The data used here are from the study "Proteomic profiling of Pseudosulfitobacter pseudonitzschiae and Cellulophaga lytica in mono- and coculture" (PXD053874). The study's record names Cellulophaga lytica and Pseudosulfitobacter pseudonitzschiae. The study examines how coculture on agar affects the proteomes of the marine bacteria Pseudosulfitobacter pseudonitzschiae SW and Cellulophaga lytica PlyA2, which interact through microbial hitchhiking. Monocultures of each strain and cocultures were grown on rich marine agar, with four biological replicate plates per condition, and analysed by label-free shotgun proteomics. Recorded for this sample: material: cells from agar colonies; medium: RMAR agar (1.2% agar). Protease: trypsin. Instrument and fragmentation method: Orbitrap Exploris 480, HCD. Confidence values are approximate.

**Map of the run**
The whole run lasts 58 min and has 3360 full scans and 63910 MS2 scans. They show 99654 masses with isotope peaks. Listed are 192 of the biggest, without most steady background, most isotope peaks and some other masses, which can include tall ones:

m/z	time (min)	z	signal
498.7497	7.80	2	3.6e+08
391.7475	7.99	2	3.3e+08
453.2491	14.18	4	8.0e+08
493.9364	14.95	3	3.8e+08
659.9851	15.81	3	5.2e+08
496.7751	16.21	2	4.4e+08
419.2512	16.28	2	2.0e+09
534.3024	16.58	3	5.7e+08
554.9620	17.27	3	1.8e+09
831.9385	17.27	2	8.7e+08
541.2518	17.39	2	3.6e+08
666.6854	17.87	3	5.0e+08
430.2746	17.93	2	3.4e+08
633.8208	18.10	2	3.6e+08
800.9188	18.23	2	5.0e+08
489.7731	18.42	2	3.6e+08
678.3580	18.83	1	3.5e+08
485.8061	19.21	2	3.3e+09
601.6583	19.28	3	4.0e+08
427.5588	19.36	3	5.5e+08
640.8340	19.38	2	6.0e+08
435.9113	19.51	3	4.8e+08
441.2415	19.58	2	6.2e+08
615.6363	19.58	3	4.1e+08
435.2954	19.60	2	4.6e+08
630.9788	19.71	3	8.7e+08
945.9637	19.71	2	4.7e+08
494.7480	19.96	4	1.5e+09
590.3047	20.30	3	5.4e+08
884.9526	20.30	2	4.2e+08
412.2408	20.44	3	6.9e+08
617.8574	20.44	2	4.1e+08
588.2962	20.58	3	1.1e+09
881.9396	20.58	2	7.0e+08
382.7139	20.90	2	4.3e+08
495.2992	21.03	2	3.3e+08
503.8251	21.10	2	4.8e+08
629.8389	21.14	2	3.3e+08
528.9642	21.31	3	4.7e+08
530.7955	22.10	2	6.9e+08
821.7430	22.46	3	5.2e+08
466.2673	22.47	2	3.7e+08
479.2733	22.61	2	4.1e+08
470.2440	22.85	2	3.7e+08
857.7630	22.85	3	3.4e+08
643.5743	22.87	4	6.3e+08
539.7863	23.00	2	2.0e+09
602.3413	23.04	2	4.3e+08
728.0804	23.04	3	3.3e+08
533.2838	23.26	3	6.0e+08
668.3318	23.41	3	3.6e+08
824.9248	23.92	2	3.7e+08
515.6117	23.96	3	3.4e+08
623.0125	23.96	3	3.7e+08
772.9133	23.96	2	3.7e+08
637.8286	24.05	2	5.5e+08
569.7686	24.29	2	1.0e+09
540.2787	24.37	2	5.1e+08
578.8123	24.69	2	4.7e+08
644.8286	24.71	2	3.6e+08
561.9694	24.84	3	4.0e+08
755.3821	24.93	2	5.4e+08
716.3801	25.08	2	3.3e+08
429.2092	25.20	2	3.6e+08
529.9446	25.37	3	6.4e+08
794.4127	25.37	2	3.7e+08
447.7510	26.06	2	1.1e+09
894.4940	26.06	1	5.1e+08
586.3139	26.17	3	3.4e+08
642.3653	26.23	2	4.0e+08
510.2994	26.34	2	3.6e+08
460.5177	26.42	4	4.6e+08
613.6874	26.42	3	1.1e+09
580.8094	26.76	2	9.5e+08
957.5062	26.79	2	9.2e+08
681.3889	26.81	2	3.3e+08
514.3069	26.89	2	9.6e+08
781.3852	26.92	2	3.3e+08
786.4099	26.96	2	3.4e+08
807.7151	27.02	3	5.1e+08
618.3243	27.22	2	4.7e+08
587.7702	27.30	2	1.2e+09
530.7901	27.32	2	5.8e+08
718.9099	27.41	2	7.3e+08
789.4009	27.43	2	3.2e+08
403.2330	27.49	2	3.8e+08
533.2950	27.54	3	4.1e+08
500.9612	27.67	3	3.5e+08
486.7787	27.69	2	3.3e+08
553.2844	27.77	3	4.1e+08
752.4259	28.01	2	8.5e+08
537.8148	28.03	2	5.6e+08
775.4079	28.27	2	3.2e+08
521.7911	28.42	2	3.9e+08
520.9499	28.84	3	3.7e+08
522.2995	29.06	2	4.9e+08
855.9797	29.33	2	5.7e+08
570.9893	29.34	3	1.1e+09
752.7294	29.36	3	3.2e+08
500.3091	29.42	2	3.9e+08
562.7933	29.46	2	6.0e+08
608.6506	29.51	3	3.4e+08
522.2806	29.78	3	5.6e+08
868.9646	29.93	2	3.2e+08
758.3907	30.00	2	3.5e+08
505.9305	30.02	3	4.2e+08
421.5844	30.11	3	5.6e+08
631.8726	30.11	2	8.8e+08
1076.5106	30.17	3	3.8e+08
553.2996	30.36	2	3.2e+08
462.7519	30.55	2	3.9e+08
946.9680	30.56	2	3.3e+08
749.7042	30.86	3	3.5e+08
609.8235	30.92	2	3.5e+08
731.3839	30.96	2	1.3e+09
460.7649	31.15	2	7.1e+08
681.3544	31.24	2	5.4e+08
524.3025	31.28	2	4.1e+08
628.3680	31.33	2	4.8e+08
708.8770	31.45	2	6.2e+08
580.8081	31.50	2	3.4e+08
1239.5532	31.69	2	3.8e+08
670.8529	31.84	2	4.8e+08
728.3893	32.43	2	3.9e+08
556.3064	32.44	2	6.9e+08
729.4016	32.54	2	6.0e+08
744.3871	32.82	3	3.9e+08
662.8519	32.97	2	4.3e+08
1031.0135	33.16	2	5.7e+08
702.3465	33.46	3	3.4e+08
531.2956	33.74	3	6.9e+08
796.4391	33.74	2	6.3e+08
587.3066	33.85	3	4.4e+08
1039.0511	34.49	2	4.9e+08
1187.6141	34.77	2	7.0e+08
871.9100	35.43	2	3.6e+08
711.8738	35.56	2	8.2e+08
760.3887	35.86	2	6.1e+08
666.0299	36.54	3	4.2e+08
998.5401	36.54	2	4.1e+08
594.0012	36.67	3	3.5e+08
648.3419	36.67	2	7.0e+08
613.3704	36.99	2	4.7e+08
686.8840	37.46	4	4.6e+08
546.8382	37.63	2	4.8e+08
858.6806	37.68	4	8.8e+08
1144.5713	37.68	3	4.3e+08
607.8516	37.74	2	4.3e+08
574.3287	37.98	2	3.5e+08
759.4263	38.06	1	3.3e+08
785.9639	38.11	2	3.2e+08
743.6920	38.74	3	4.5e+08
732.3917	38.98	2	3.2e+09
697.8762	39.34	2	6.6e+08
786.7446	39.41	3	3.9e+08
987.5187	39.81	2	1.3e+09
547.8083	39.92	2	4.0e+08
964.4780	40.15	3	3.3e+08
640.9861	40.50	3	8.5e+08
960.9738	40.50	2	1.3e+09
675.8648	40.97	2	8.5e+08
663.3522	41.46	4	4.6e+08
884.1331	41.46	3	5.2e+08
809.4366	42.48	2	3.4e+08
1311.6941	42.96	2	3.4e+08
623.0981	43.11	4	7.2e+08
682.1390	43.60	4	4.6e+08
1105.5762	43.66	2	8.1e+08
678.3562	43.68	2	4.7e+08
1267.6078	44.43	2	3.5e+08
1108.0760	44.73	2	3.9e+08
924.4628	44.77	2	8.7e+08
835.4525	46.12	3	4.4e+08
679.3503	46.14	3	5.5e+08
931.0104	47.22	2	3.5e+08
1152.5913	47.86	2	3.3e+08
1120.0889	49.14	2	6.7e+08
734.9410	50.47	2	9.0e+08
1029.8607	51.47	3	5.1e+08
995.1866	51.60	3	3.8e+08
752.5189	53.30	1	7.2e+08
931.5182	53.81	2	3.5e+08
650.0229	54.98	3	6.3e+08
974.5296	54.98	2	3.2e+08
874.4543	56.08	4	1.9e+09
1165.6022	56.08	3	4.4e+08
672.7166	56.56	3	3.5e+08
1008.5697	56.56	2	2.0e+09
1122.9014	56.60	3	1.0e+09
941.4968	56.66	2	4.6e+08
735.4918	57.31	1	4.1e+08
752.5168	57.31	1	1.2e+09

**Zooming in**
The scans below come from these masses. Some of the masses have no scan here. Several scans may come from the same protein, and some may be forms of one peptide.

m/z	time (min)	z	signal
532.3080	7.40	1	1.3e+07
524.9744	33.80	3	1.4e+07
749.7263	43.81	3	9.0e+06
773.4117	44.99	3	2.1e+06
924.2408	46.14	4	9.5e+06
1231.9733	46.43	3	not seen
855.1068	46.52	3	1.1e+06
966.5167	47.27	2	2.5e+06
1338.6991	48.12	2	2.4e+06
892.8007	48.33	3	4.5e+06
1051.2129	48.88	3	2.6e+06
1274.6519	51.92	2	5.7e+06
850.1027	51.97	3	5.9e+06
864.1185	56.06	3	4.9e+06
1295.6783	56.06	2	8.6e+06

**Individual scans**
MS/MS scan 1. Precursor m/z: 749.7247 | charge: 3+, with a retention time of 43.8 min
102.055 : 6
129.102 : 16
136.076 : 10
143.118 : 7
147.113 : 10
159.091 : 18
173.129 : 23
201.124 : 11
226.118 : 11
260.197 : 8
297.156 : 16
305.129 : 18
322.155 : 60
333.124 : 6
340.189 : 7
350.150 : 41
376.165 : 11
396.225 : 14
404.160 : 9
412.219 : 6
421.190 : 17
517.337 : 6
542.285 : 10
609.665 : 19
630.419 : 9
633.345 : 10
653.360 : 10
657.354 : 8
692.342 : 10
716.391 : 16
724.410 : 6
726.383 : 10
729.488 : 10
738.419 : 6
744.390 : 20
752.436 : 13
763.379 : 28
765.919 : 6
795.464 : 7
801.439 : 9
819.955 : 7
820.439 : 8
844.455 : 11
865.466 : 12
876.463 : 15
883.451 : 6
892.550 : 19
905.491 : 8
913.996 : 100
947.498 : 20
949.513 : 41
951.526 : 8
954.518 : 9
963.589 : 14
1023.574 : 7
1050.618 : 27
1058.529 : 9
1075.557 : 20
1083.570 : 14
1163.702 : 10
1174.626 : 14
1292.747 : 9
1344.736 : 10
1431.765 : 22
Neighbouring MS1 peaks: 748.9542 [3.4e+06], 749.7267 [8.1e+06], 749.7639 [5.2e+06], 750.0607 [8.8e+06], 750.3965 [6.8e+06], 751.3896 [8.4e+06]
Suggested sequence: WYAPGAAVSGLVQAIAC[+71.0371]DQKK
How sure: 0.90
Explained peaks: y1-H2O at 129.102, Imm-Y at 136.076, y1 at 147.113, Imm-W at 159.091, int(APG) at 226.118, int(APGA) at 297.156, a2 at 322.155, b2 at 350.150, int(PGAAV) at 396.225, b3 at 421.190, y18^3 at 609.665, y19^3 at 633.345, y5 at 692.342, y13^2 at 716.391, y6 at 763.379, y14^2 at 765.919, y15^2 at 801.439, y17^2 at 865.466, y7 at 876.463, y18^2 at 913.996, y8 at 947.498, y19^2 at 949.513, y9-NH3 at 1058.529, y9 at 1075.557, y10 at 1174.626, y12 at 1344.736, y13 at 1431.765

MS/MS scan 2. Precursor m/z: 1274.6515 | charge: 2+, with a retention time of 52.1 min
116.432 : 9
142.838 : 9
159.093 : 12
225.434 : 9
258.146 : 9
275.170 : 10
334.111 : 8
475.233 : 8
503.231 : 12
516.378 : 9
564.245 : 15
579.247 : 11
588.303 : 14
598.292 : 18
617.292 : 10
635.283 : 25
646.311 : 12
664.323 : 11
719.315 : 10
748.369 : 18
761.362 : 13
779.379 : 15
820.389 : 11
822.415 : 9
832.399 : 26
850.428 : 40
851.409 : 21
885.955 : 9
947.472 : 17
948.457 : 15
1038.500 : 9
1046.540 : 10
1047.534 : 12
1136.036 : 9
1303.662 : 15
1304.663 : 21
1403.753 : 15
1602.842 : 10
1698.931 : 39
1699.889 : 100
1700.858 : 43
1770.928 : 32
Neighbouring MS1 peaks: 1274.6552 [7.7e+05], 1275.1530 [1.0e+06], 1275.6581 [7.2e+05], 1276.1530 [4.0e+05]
Suggested sequence: LGTSAWYAPGAAVSGLVQAIAC[+71.0371]DQK
How sure: 0.90
Explained peaks: Imm-W at 159.093, y2-NH3 at 258.146, y2 at 275.170, y4 at 564.245, b6-H2O at 598.292, y5 at 635.283, y6 at 748.369, b7-H2O at 761.362, b7 at 779.379, b8-H2O at 832.399, b9 at 947.472, y9 at 1046.540, y12 at 1303.662, y12 13C at 1304.663

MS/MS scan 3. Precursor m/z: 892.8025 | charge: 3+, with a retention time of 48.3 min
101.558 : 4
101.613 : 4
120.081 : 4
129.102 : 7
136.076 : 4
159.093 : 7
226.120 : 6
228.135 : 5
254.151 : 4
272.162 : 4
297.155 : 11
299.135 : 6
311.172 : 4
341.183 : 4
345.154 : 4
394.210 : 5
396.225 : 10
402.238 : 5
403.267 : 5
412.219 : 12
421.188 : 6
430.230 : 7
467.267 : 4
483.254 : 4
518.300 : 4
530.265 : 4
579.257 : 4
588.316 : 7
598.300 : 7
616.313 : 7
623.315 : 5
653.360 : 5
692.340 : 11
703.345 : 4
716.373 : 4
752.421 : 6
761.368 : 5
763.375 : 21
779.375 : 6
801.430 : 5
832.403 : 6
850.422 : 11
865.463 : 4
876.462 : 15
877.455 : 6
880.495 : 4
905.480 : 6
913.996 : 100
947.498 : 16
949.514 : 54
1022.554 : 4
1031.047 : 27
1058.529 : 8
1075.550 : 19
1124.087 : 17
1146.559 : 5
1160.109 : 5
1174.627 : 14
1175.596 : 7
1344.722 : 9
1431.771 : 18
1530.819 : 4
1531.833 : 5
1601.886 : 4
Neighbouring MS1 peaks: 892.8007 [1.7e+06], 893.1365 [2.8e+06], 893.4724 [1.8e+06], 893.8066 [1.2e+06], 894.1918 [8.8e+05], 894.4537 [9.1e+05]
Relative to scan 2, this peptide measures about 128.10 Da heavier. Shared peaks include that scan's b7. Moved by the same mass: scan 2's y2 to 403.267 (y3 here), y4 to 692.340 (y5 here), y5 to 763.375 (y6 here), y6 to 876.462 (y7 here), y9 to 1174.627 (y10 here).
Suggested sequence: LGTSAWYAPGAAVSGLVQAIAC[+71.0371]DQKK
How sure: 0.90
Explained peaks: y1-H2O at 129.102, Imm-Y at 136.076, Imm-W at 159.093, int(APG) at 226.120, int(VQ) at 228.135, b3-H2O at 254.151, b3 at 272.162, int(APGA) at 297.155, b4-H2O at 341.183, int(SAW) at 345.154, int(PGAAV) at 396.225, a5 at 402.238, y3 at 403.267, b5-H2O at 412.219, int(AWY) at 421.188, b5 at 430.230, int(PGAAVS) at 483.254, y4 at 518.300, a6 at 588.316, b6-H2O at 598.300, b6 at 616.313, y5 at 692.340, b7-H2O at 761.368, y6 at 763.375, b7 at 779.375, y15^2 at 801.430, b8-H2O at 832.403, b8 at 850.422, y17^2 at 865.463, y7 at 876.462, y18-NH3^2 at 905.480, y18^2 at 913.996, y8 at 947.498, y19^2 at 949.514, y20^2 at 1031.047, y9-NH3 at 1058.529, y9 at 1075.550, y21^2 at 1124.087, b12 at 1146.559, y10 at 1174.627, y12 at 1344.722, y13 at 1431.771, y14 at 1530.819, y14 13C at 1531.833, y15 at 1601.886

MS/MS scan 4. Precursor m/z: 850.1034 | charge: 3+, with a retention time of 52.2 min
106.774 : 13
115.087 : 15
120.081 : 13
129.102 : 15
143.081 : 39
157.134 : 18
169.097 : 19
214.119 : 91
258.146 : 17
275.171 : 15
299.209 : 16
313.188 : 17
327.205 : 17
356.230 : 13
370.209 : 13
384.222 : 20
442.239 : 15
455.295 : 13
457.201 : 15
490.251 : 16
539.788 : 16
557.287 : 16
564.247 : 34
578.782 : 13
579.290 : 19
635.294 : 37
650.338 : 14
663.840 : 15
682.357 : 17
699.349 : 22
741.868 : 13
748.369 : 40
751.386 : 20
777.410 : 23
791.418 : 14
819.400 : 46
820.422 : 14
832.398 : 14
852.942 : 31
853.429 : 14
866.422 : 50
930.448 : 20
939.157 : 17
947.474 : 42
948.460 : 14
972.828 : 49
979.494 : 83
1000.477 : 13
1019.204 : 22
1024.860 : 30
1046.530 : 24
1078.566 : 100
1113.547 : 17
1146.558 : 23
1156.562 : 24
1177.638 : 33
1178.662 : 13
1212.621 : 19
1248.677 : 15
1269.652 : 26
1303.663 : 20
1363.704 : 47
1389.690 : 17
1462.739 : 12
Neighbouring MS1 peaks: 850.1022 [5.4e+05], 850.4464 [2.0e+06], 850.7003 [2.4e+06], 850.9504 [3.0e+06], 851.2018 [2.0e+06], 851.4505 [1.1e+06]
Same neutral mass as scan 2, in a different charge state and at about the same time. The peaks in common include scan 2's b9, y2, y4, y5, y6, y9 and y12.
Suggested sequence: LGTSAWYAPGAAVSGLVQAIAC[+71.0371]DQK
How sure: 0.90
Explained peaks: y1-H2O at 129.102, y2-NH3 at 258.146, y2 at 275.171, int(QAI) at 313.188, int(QAIA) at 384.222, y4 at 564.247, y5 at 635.294, y6 at 748.369, y7 at 819.400, b8-H2O at 832.398, y8-NH3 at 930.448, b9 at 947.474, y9 at 1046.530, b12 at 1146.558, y12 at 1303.663, b15 at 1389.690

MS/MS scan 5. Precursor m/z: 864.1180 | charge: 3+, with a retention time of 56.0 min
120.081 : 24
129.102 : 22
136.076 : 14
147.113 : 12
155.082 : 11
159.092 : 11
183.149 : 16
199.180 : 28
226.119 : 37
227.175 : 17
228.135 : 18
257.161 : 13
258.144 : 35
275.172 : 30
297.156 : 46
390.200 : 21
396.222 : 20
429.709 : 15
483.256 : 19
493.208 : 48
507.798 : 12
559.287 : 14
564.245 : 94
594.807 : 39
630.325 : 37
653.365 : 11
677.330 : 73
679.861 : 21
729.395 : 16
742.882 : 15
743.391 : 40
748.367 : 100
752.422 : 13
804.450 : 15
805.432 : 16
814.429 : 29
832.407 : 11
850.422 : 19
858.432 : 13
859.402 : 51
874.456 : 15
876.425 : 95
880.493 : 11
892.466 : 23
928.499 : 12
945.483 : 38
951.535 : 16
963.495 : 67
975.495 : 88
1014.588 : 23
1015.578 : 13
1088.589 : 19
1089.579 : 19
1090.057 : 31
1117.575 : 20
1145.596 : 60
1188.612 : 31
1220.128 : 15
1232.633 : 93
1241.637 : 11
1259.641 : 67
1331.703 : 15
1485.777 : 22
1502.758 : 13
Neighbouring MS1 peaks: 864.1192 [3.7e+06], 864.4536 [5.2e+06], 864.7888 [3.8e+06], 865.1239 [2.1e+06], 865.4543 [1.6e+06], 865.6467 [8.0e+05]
Compared with scan 2, the neutral mass is about 42.04 Da heavier. The peaks in common include that scan's y2. Shifted by that mass: that scan's y5 to 677.330 (y6 here), y9 to 1088.589 (y10 here).
Suggested sequence: LLGTSAWYAPGAAVSGLVQAIACDQK
How sure: 0.90
Explained peaks: y1-H2O at 129.102, Imm-Y at 136.076, y1 at 147.113, int(PG) at 155.082, Imm-W at 159.092, a2 at 199.180, int(APG) at 226.119, b2 at 227.175, int(VQ) at 228.135, y2-H2O at 257.161, y2-NH3 at 258.144, y2 at 275.172, int(APGA) at 297.156, y3 at 390.200, int(PGAAV) at 396.222, y8-H2O^2 at 429.709, int(PGAAVS) at 483.256, y4 at 493.208, y5 at 564.245, y6 at 677.330, b7 at 729.395, y7 at 748.367, y17-H2O^2 at 805.432, y17^2 at 814.429, y8-NH3 at 859.402, b8-H2O at 874.456, y8 at 876.425, b8 at 892.466, b9-H2O at 945.483, b9 at 963.495, y9 at 975.495, y10 at 1088.589, a11 at 1089.579, b11 at 1117.575, y11 at 1145.596, b12 at 1188.612, y12 at 1232.633, b13-H2O at 1241.637, b13 at 1259.641, y13 at 1331.703, b16 at 1502.758

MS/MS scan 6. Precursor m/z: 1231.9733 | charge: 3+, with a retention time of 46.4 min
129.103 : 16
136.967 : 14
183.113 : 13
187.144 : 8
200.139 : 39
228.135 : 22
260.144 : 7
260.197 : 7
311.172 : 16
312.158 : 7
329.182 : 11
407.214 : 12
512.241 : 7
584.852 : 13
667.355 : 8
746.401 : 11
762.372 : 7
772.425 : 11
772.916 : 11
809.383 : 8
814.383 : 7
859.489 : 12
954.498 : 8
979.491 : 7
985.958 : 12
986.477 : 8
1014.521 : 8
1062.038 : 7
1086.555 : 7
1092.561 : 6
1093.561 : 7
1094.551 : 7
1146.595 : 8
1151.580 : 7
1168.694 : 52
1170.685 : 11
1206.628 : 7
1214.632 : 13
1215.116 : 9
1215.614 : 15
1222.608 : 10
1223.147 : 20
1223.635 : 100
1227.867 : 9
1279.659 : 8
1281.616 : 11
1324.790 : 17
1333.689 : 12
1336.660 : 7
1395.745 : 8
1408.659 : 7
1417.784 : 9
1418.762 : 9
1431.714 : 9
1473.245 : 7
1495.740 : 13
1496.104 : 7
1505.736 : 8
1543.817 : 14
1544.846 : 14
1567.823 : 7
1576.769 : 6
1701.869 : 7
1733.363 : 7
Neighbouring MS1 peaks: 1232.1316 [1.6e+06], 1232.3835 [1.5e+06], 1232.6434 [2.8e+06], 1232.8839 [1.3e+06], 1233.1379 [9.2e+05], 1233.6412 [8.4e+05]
Suggested sequence: KMFPC[+71.0371]STLLEGEYGLNDLC[+71.0371]IGVPVILGKDGIEK
How sure: 0.90
Explained peaks: y1-H2O at 129.103, b2 at 260.144, b3 at 407.214, y11^2 at 584.852, y7 at 746.401, b14^2 at 814.383, y8 at 859.489, b8 at 979.491, b9 at 1092.561, b9 13C at 1093.561, y11 at 1168.694, y13 at 1324.790

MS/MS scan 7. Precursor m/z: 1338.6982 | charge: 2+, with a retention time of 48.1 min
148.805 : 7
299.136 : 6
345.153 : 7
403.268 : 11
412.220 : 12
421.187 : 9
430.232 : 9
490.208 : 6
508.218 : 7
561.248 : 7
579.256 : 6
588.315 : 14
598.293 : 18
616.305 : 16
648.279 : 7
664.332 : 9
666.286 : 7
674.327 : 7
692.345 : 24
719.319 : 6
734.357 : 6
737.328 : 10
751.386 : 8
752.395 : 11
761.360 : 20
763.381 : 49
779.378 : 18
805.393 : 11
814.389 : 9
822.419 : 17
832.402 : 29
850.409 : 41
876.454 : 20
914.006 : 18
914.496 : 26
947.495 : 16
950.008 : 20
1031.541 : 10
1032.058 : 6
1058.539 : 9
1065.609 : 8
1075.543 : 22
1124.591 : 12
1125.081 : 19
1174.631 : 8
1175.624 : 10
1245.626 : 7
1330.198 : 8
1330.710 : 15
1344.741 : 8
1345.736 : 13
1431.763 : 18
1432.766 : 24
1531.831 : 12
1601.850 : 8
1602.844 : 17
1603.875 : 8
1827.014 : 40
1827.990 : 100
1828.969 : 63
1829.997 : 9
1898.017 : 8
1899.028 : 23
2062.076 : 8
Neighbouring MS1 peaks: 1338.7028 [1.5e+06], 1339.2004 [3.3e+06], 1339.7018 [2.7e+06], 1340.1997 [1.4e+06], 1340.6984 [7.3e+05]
The same neutral mass as scan 3, in a different charge state and at about the same time. Recurring here: that scan's y6, y7, y8, y9, y10, y12, y13 and y18^2.
Suggested sequence: LGTSAWYAPGAAVSGLVQAIAC[+71.0371]DQKK
How sure: 0.90
Explained peaks: y3 at 403.268, b5-H2O at 412.220, int(AWY) at 421.187, b5 at 430.232, int(SAWY) at 508.218, a6 at 588.315, b6-H2O at 598.293, b6 at 616.305, y5-H2O at 674.327, y5 at 692.345, a7 at 751.386, b7-H2O at 761.360, y6 at 763.381, b7 at 779.378, a8 at 822.419, b8-H2O at 832.402, b8 at 850.409, y7 at 876.454, y18^2 at 914.006, y8 at 947.495, y9-NH3 at 1058.539, y9 at 1075.543, y10 at 1174.631, y10 13C at 1175.624, b13 at 1245.626, prec-NH3^2 at 1330.198, prec-NH3^2 13C at 1330.710, y12 at 1344.741, y12 13C at 1345.736, y13 at 1431.763, y13 13C at 1432.766, b17 at 1601.850, y18 at 1827.014, y19 at 1898.017

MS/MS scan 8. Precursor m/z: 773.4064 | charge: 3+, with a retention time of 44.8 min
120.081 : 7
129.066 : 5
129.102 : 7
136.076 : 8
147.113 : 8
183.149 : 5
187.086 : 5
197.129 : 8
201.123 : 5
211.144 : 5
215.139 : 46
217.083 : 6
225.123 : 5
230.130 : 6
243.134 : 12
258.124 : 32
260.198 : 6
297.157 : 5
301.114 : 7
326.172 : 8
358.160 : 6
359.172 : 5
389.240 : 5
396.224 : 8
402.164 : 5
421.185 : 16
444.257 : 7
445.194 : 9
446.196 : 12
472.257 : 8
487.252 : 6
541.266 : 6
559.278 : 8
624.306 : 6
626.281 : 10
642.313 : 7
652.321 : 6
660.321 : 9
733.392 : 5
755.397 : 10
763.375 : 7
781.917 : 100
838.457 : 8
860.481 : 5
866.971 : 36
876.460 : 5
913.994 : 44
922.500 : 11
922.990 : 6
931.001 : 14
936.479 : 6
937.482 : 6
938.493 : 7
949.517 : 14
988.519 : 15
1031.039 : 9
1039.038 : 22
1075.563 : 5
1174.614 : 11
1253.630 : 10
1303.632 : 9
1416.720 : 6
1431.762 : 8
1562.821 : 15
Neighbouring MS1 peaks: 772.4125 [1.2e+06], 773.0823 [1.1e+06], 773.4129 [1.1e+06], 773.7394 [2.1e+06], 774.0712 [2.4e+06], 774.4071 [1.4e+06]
Against scan 1, this peptide measures about 71.05 Da heavier. Shared peaks include scan 1's y1, y6, y7, y9, y10, y13, y18^2 and y19^2. Shifted by that mass: scan 1's b2 to 421.185 (b3 here).
Suggested sequence: AWYAPGAAVSGLVQAIAC[+71.0371]DQKK
How sure: 0.90
Explained peaks: y1-H2O at 129.102, Imm-Y at 136.076, y1 at 147.113, a2 at 230.130, b2 at 258.124, int(APGA) at 297.157, int(IAC[+71.0371]) at 359.172, int(PGAAV) at 396.224, b3 at 421.185, y6 at 763.375, y7 at 876.460, y18^2 at 913.994, y19^2 at 949.517, y20^2 at 1031.039, y9 at 1075.563, y10 at 1174.614, y13 at 1431.762

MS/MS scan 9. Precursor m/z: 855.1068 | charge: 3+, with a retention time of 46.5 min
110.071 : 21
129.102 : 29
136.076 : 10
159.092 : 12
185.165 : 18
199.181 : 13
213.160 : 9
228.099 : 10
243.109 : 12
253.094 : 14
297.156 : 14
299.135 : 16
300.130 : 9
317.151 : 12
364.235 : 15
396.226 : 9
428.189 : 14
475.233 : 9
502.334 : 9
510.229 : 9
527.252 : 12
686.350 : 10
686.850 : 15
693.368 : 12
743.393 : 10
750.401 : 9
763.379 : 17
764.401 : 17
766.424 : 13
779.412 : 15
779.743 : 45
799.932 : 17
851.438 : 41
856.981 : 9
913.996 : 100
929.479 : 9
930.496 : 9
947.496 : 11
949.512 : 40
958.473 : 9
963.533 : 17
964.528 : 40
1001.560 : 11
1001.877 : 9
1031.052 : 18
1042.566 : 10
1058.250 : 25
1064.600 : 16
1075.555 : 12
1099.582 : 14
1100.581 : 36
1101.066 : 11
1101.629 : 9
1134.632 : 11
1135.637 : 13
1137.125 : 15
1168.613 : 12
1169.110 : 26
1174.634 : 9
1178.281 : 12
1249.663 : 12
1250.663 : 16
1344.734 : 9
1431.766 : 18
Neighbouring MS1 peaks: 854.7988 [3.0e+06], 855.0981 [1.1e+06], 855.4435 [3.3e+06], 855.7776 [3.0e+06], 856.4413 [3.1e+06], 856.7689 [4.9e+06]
Compared with scan 7, the neutral mass is about 113.08 Da lighter. Recurring here: scan 7's y6, y8, y9, y10, y12, y13 and y18^2. Shifted by that mass: that scan's b5 to 317.151 (b4 here).
Suggested sequence: GTSAWYAPGAAVSGLVQAIAC[+71.0371]DQKK
How sure: 0.90
Explained peaks: y1-H2O at 129.102, Imm-Y at 136.076, Imm-W at 159.092, b3-H2O at 228.099, int(APGA) at 297.156, b4-H2O at 299.135, b4 at 317.151, int(PGAAV) at 396.226, y6 at 763.379, y18^2 at 913.996, y8-H2O at 929.479, y8 at 947.496, y19^2 at 949.512, y20^2 at 1031.052, y9 at 1075.555, y10 at 1174.634, y12 at 1344.734, y13 at 1431.766

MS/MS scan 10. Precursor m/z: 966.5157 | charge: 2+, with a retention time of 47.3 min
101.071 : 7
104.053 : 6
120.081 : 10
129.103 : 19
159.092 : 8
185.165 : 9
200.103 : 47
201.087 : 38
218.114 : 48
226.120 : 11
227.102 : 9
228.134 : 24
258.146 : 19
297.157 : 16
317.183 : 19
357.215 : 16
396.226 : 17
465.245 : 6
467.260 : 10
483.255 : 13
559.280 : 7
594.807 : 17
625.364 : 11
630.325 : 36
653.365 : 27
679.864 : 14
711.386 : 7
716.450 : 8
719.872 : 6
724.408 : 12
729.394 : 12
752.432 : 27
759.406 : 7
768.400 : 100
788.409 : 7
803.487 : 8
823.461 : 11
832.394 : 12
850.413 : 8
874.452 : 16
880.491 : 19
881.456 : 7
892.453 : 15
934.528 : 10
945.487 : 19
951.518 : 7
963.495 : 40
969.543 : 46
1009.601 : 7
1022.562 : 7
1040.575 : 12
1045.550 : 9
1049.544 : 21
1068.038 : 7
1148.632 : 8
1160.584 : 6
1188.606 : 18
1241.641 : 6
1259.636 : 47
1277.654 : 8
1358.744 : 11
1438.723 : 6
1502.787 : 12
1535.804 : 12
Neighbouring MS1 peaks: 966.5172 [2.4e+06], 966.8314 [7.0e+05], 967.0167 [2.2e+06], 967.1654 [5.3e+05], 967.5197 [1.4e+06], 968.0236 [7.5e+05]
Against scan 5, the neutral mass is about 658.32 Da lighter. Shared peaks include scan 5's b7, b8, b9, b12 and b13. Shifted by that mass: scan 5's y8 to 218.114 (y2 here), y9 to 317.183 (y3 here).
Suggested sequence: LLGTSAWYAPGAAVSGLVQA
How sure: 0.90
Explained peaks: Imm-Q at 101.071, Imm-W at 159.092, y2-H2O at 200.103, y2-NH3 at 201.087, y2 at 218.114, int(APG) at 226.120, int(AVS) at 258.146, int(APGA) at 297.157, y3 at 317.183, int(VSGL) at 357.215, int(PGAAV) at 396.226, int(PGAAVS) at 483.255, b7-H2O at 711.386, b7 at 729.394, b8-H2O at 874.452, b8 at 892.453, b9-H2O at 945.487, b9 at 963.495, y11 at 969.543, y12-H2O at 1022.562, y12 at 1040.575, b12 at 1188.606, b13-H2O at 1241.641, b13 at 1259.636

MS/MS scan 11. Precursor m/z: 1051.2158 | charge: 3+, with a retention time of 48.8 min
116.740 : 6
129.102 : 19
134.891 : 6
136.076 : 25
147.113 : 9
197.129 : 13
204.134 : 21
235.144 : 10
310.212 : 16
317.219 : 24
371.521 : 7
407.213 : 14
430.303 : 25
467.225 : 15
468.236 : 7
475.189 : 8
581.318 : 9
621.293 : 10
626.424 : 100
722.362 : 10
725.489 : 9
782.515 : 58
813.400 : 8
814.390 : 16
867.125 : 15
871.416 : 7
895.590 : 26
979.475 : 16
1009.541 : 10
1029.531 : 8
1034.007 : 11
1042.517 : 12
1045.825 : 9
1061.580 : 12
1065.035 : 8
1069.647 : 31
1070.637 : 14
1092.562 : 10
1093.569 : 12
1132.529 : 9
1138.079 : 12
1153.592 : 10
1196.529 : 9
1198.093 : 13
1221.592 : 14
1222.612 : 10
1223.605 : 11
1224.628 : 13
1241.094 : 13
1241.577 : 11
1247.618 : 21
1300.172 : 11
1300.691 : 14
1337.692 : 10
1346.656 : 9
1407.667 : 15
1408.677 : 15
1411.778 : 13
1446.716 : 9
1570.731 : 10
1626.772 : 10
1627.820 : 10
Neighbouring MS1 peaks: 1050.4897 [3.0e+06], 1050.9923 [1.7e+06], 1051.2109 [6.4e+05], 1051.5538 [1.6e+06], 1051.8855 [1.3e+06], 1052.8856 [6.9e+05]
Relative to scan 6, this peptide measures about 542.27 Da lighter. Shared peaks include scan 6's b3, b8 and b9. Moved by the same mass: that scan's y7 to 204.134 (y2 here), y8 to 317.219 (y3 here), y11 to 626.424 (y6 here), y13 to 782.515 (y8 here).
Suggested sequence: KMFPC[+71.0371]STLLEGEYGLNDLC[+71.0371]IGVPVILGK
How sure: 0.90
Explained peaks: y1-H2O at 129.102, Imm-Y at 136.076, y1 at 147.113, int(VP) at 197.129, y2 at 204.134, int(PVI) at 310.212, y3 at 317.219, b3 at 407.213, y4 at 430.303, y6 at 626.424, y7 at 725.489, y8 at 782.515, b8 at 979.475, y10 at 1069.647, b9 at 1092.562, b9 13C at 1093.569, b10 at 1221.592, b12 at 1407.667, b12 13C at 1408.677, b13 at 1570.731

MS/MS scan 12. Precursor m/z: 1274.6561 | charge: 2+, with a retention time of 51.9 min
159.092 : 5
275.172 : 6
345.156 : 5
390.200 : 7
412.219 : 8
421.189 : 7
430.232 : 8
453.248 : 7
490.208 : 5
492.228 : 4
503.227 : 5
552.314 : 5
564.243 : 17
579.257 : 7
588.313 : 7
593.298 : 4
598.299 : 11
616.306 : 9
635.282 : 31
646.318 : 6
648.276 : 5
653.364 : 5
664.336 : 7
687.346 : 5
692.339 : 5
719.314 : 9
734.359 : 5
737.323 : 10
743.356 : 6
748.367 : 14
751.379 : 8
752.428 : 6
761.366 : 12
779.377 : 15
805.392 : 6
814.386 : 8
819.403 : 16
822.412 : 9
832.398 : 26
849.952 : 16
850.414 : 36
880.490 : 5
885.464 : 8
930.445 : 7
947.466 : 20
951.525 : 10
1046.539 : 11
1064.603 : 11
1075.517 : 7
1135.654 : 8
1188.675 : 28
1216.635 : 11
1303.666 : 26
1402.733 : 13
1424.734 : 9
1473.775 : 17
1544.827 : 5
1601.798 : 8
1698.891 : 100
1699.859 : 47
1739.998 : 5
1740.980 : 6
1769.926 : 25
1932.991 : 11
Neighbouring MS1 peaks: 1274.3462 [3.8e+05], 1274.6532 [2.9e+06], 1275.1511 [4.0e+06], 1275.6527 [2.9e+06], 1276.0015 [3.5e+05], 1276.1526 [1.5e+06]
Same precursor as scan 2 and at about the same time. Shared peaks include scan 2's b7, b9, y2, y4, y5, y6, y9 and y12.
Suggested sequence: LGTSAWYAPGAAVSGLVQAIAC[+71.0371]DQK
How sure: 0.90
Explained peaks: Imm-W at 159.092, y2 at 275.172, int(SAW) at 345.156, y3 at 390.200, b5-H2O at 412.219, int(AWY) at 421.189, b5 at 430.232, int(AWYA) at 492.228, y4 at 564.243, a6 at 588.313, b6-H2O at 598.299, b6 at 616.306, y5 at 635.282, y6 at 748.367, a7 at 751.379, b7-H2O at 761.366, b7 at 779.377, y7 at 819.403, a8 at 822.412, b8-H2O at 832.398, y17^2 at 849.952, b8 at 850.414, y18^2 at 885.464, y8-NH3 at 930.445, b9 at 947.466, y9 at 1046.539, b11 at 1075.517, y11 at 1216.635, y12 at 1303.666, y13 at 1402.733, y14 at 1473.775, y15 at 1544.827, y17 at 1698.891, y18 at 1769.926, y19 at 1932.991

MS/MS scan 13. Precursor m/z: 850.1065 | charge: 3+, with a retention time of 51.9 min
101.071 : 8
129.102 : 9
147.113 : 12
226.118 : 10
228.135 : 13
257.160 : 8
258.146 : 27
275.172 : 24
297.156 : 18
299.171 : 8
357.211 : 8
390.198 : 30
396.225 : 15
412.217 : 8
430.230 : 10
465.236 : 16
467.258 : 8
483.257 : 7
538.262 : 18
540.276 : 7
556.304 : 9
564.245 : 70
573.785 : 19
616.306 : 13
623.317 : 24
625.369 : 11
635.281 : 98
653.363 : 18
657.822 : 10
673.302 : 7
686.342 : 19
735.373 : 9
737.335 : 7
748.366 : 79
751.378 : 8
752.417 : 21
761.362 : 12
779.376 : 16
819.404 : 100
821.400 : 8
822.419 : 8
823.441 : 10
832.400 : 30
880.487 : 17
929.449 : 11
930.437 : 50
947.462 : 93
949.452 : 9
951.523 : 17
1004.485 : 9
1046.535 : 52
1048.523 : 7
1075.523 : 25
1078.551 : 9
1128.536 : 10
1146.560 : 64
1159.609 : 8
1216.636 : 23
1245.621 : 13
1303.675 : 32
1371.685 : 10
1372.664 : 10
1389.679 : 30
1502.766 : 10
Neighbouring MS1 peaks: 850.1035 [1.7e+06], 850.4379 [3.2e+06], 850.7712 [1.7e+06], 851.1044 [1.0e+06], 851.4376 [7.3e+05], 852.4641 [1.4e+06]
The same neutral mass as scan 12, at another charge and at about the same time. Shared peaks include that scan's y3, y4, y5, y6, y7, y9, y11 and y12.
Suggested sequence: LGTSAWYAPGAAVSGLVQAIAC[+71.0371]DQK
How sure: 0.90
Explained peaks: Imm-Q at 101.071, y1-H2O at 129.102, y1 at 147.113, int(APG) at 226.118, int(VQ) at 228.135, y2-H2O at 257.160, y2-NH3 at 258.146, y2 at 275.172, int(APGA) at 297.156, int(VQA) at 299.171, int(VSGL) at 357.211, y3 at 390.198, int(PGAAV) at 396.225, b5-H2O at 412.217, b5 at 430.230, int(PGAAVS) at 483.257, y4 at 564.245, b6 at 616.306, y5 at 635.281, y6 at 748.366, a7 at 751.378, b7-H2O at 761.362, b7 at 779.376, y7 at 819.404, b8-H2O at 832.400, b9-H2O at 929.449, y8-NH3 at 930.437, b9 at 947.462, b10 at 1004.485, y9 at 1046.535, b11 at 1075.523, b12 at 1146.560, y10 at 1159.609, y11 at 1216.636, b13 at 1245.621, y12 at 1303.675, b15 at 1389.679, b16 at 1502.766

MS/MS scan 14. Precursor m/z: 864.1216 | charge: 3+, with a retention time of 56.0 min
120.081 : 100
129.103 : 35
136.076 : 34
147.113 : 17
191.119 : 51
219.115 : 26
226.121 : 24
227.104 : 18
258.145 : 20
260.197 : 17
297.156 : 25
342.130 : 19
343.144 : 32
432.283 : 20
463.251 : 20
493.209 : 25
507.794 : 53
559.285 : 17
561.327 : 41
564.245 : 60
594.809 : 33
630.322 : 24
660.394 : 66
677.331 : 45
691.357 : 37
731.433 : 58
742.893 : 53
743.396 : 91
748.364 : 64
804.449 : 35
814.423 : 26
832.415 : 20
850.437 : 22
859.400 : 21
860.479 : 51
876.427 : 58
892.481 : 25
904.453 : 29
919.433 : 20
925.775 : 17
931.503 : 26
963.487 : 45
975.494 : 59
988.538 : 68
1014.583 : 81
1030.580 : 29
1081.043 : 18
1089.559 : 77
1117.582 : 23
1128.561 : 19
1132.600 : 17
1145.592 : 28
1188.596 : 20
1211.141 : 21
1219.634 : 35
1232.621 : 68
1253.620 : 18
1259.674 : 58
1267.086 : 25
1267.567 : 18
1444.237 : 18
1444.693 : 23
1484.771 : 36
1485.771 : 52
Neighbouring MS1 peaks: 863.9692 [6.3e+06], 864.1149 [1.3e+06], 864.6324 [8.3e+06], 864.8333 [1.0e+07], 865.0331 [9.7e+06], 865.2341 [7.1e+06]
Same precursor as scan 5 and at about the same time. The peaks in common include scan 5's y5, y6, y7, y8, y9, y11, y12 and y17^2.
Suggested sequence: LLGTSAWYAPGAAVSGLVQAIACDQK
How sure: 0.90
Explained peaks: y1-H2O at 129.103, Imm-Y at 136.076, y1 at 147.113, int(APG) at 226.121, y2-NH3 at 258.145, int(APGA) at 297.156, y4 at 493.209, y5 at 564.245, y6 at 677.331, y7 at 748.364, y17^2 at 814.423, y8-NH3 at 859.400, y8 at 876.427, b9 at 963.487, y9 at 975.494, b11 at 1117.582, y11-NH3 at 1128.561, y11 at 1145.592, b12 at 1188.596, y12 at 1232.621, b16-H2O at 1484.771, b16-H2O 13C at 1485.771

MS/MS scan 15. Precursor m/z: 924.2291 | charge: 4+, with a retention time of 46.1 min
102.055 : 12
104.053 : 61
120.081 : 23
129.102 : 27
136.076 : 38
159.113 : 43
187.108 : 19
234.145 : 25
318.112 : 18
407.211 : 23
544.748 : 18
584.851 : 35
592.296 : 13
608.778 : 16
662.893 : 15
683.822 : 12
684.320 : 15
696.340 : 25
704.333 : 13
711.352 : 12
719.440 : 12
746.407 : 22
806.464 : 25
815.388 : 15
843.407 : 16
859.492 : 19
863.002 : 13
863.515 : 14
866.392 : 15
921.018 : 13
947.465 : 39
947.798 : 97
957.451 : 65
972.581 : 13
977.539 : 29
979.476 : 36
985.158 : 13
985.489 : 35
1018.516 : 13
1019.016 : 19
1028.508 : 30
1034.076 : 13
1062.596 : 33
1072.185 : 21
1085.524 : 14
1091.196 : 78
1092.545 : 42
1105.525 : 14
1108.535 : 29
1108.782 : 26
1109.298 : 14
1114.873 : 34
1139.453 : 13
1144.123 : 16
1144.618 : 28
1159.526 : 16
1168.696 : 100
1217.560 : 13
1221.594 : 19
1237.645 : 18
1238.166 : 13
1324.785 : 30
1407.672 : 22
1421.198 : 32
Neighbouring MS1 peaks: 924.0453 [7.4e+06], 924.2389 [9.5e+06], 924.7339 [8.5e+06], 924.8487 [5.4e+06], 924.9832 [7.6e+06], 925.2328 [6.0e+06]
Same neutral mass as scan 6, in a different charge state and at about the same time. Recurring here: scan 6's b3, b8, b9, y7, y8, y11, y11^2 and y13.
Suggested sequence: KMFPC[+71.0371]STLLEGEYGLNDLC[+71.0371]IGVPVILGKDGIEK
How sure: 0.90
Explained peaks: Imm-E at 102.055, Imm-M at 104.053, Imm-F at 120.081, y1-H2O at 129.102, Imm-Y at 136.076, b3 at 407.211, y11^2 at 584.851, y13^2 at 662.893, b12^2 at 704.333, y14^2 at 719.440, y7 at 746.407, y15^2 at 806.464, y8 at 859.492, y16^2 at 863.002, b7 at 866.392, y9 at 972.581, y18^2 at 977.539, b8 at 979.476, y19^2 at 1034.076, y20^2 at 1062.596, b9 at 1092.545, y21^2 at 1144.123, y21^2 13C at 1144.618, y11 at 1168.696, b10 at 1221.594, y13 at 1324.785, b12 at 1407.672

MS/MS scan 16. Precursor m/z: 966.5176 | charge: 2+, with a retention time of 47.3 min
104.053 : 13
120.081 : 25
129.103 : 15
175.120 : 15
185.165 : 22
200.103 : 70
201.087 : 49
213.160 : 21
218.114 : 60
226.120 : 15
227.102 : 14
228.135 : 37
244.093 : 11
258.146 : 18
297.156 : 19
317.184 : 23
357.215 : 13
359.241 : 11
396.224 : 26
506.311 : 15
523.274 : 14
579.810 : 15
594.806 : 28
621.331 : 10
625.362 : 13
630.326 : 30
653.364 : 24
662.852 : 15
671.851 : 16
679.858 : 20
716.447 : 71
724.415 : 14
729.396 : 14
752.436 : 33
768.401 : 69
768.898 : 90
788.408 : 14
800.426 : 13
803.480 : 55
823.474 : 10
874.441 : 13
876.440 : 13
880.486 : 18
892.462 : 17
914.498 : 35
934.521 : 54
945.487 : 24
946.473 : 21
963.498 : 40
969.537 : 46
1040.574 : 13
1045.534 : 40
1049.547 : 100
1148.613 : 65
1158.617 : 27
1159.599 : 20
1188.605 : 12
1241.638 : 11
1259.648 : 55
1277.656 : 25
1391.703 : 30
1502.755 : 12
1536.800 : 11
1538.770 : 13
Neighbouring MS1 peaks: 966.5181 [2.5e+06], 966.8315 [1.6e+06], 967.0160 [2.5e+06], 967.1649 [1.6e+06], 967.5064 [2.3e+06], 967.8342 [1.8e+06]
Same precursor as scan 10 and at about the same time. Shared peaks include that scan's b8, b9, b12, b13, y2, y3, y11 and y12.
Suggested sequence: LLGTSAWYAPGAAVSGLVQA
How sure: 0.90
Explained peaks: y2-H2O at 200.103, y2-NH3 at 201.087, y2 at 218.114, int(APG) at 226.120, int(AVS) at 258.146, int(APGA) at 297.156, y3 at 317.184, int(VSGL) at 357.215, int(PGAAV) at 396.224, b7 at 729.396, b8-H2O at 874.441, b8 at 892.462, b9-H2O at 945.487, b9 at 963.498, y11 at 969.537, y12 at 1040.574, b12 at 1188.605, b13-H2O at 1241.638, b13 at 1259.648, b16 at 1502.755

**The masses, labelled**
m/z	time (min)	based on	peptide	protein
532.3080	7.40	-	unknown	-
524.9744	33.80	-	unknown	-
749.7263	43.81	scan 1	WYAPGAAVSGLVQAIAC[+71.0371]DQKK	mdh
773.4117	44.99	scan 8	AWYAPGAAVSGLVQAIAC[+71.0371]DQKK	mdh
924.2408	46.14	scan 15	KMFPC[+71.0371]STLLEGEYGLNDLC[+71.0371]IGVPVILGKDGIEK	mdh
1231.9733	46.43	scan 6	KMFPC[+71.0371]STLLEGEYGLNDLC[+71.0371]IGVPVILGKDGIEK	mdh
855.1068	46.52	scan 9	GTSAWYAPGAAVSGLVQAIAC[+71.0371]DQKK	mdh
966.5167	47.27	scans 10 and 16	LLGTSAWYAPGAAVSGLVQA	mdh
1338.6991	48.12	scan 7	LGTSAWYAPGAAVSGLVQAIAC[+71.0371]DQKK	mdh
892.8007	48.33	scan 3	LGTSAWYAPGAAVSGLVQAIAC[+71.0371]DQKK	mdh
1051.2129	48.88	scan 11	KMFPC[+71.0371]STLLEGEYGLNDLC[+71.0371]IGVPVILGK	mdh
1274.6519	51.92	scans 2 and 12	LGTSAWYAPGAAVSGLVQAIAC[+71.0371]DQK	mdh
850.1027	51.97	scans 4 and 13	LGTSAWYAPGAAVSGLVQAIAC[+71.0371]DQK	mdh
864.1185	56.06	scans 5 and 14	LLGTSAWYAPGAAVSGLVQAIACDQK	mdh
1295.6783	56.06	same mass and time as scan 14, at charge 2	LLGTSAWYAPGAAVSGLVQAIACDQK	mdh

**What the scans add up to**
- Scans 1, 2, 3, 4, 5, 6, 7, 8, 9, 10, 11, 12, 13, 14, 15 and 16: 9 peptides of Malate dehydrogenase (mdh, F0RGC3). These scans cover residues 220-278 of its 308 residues.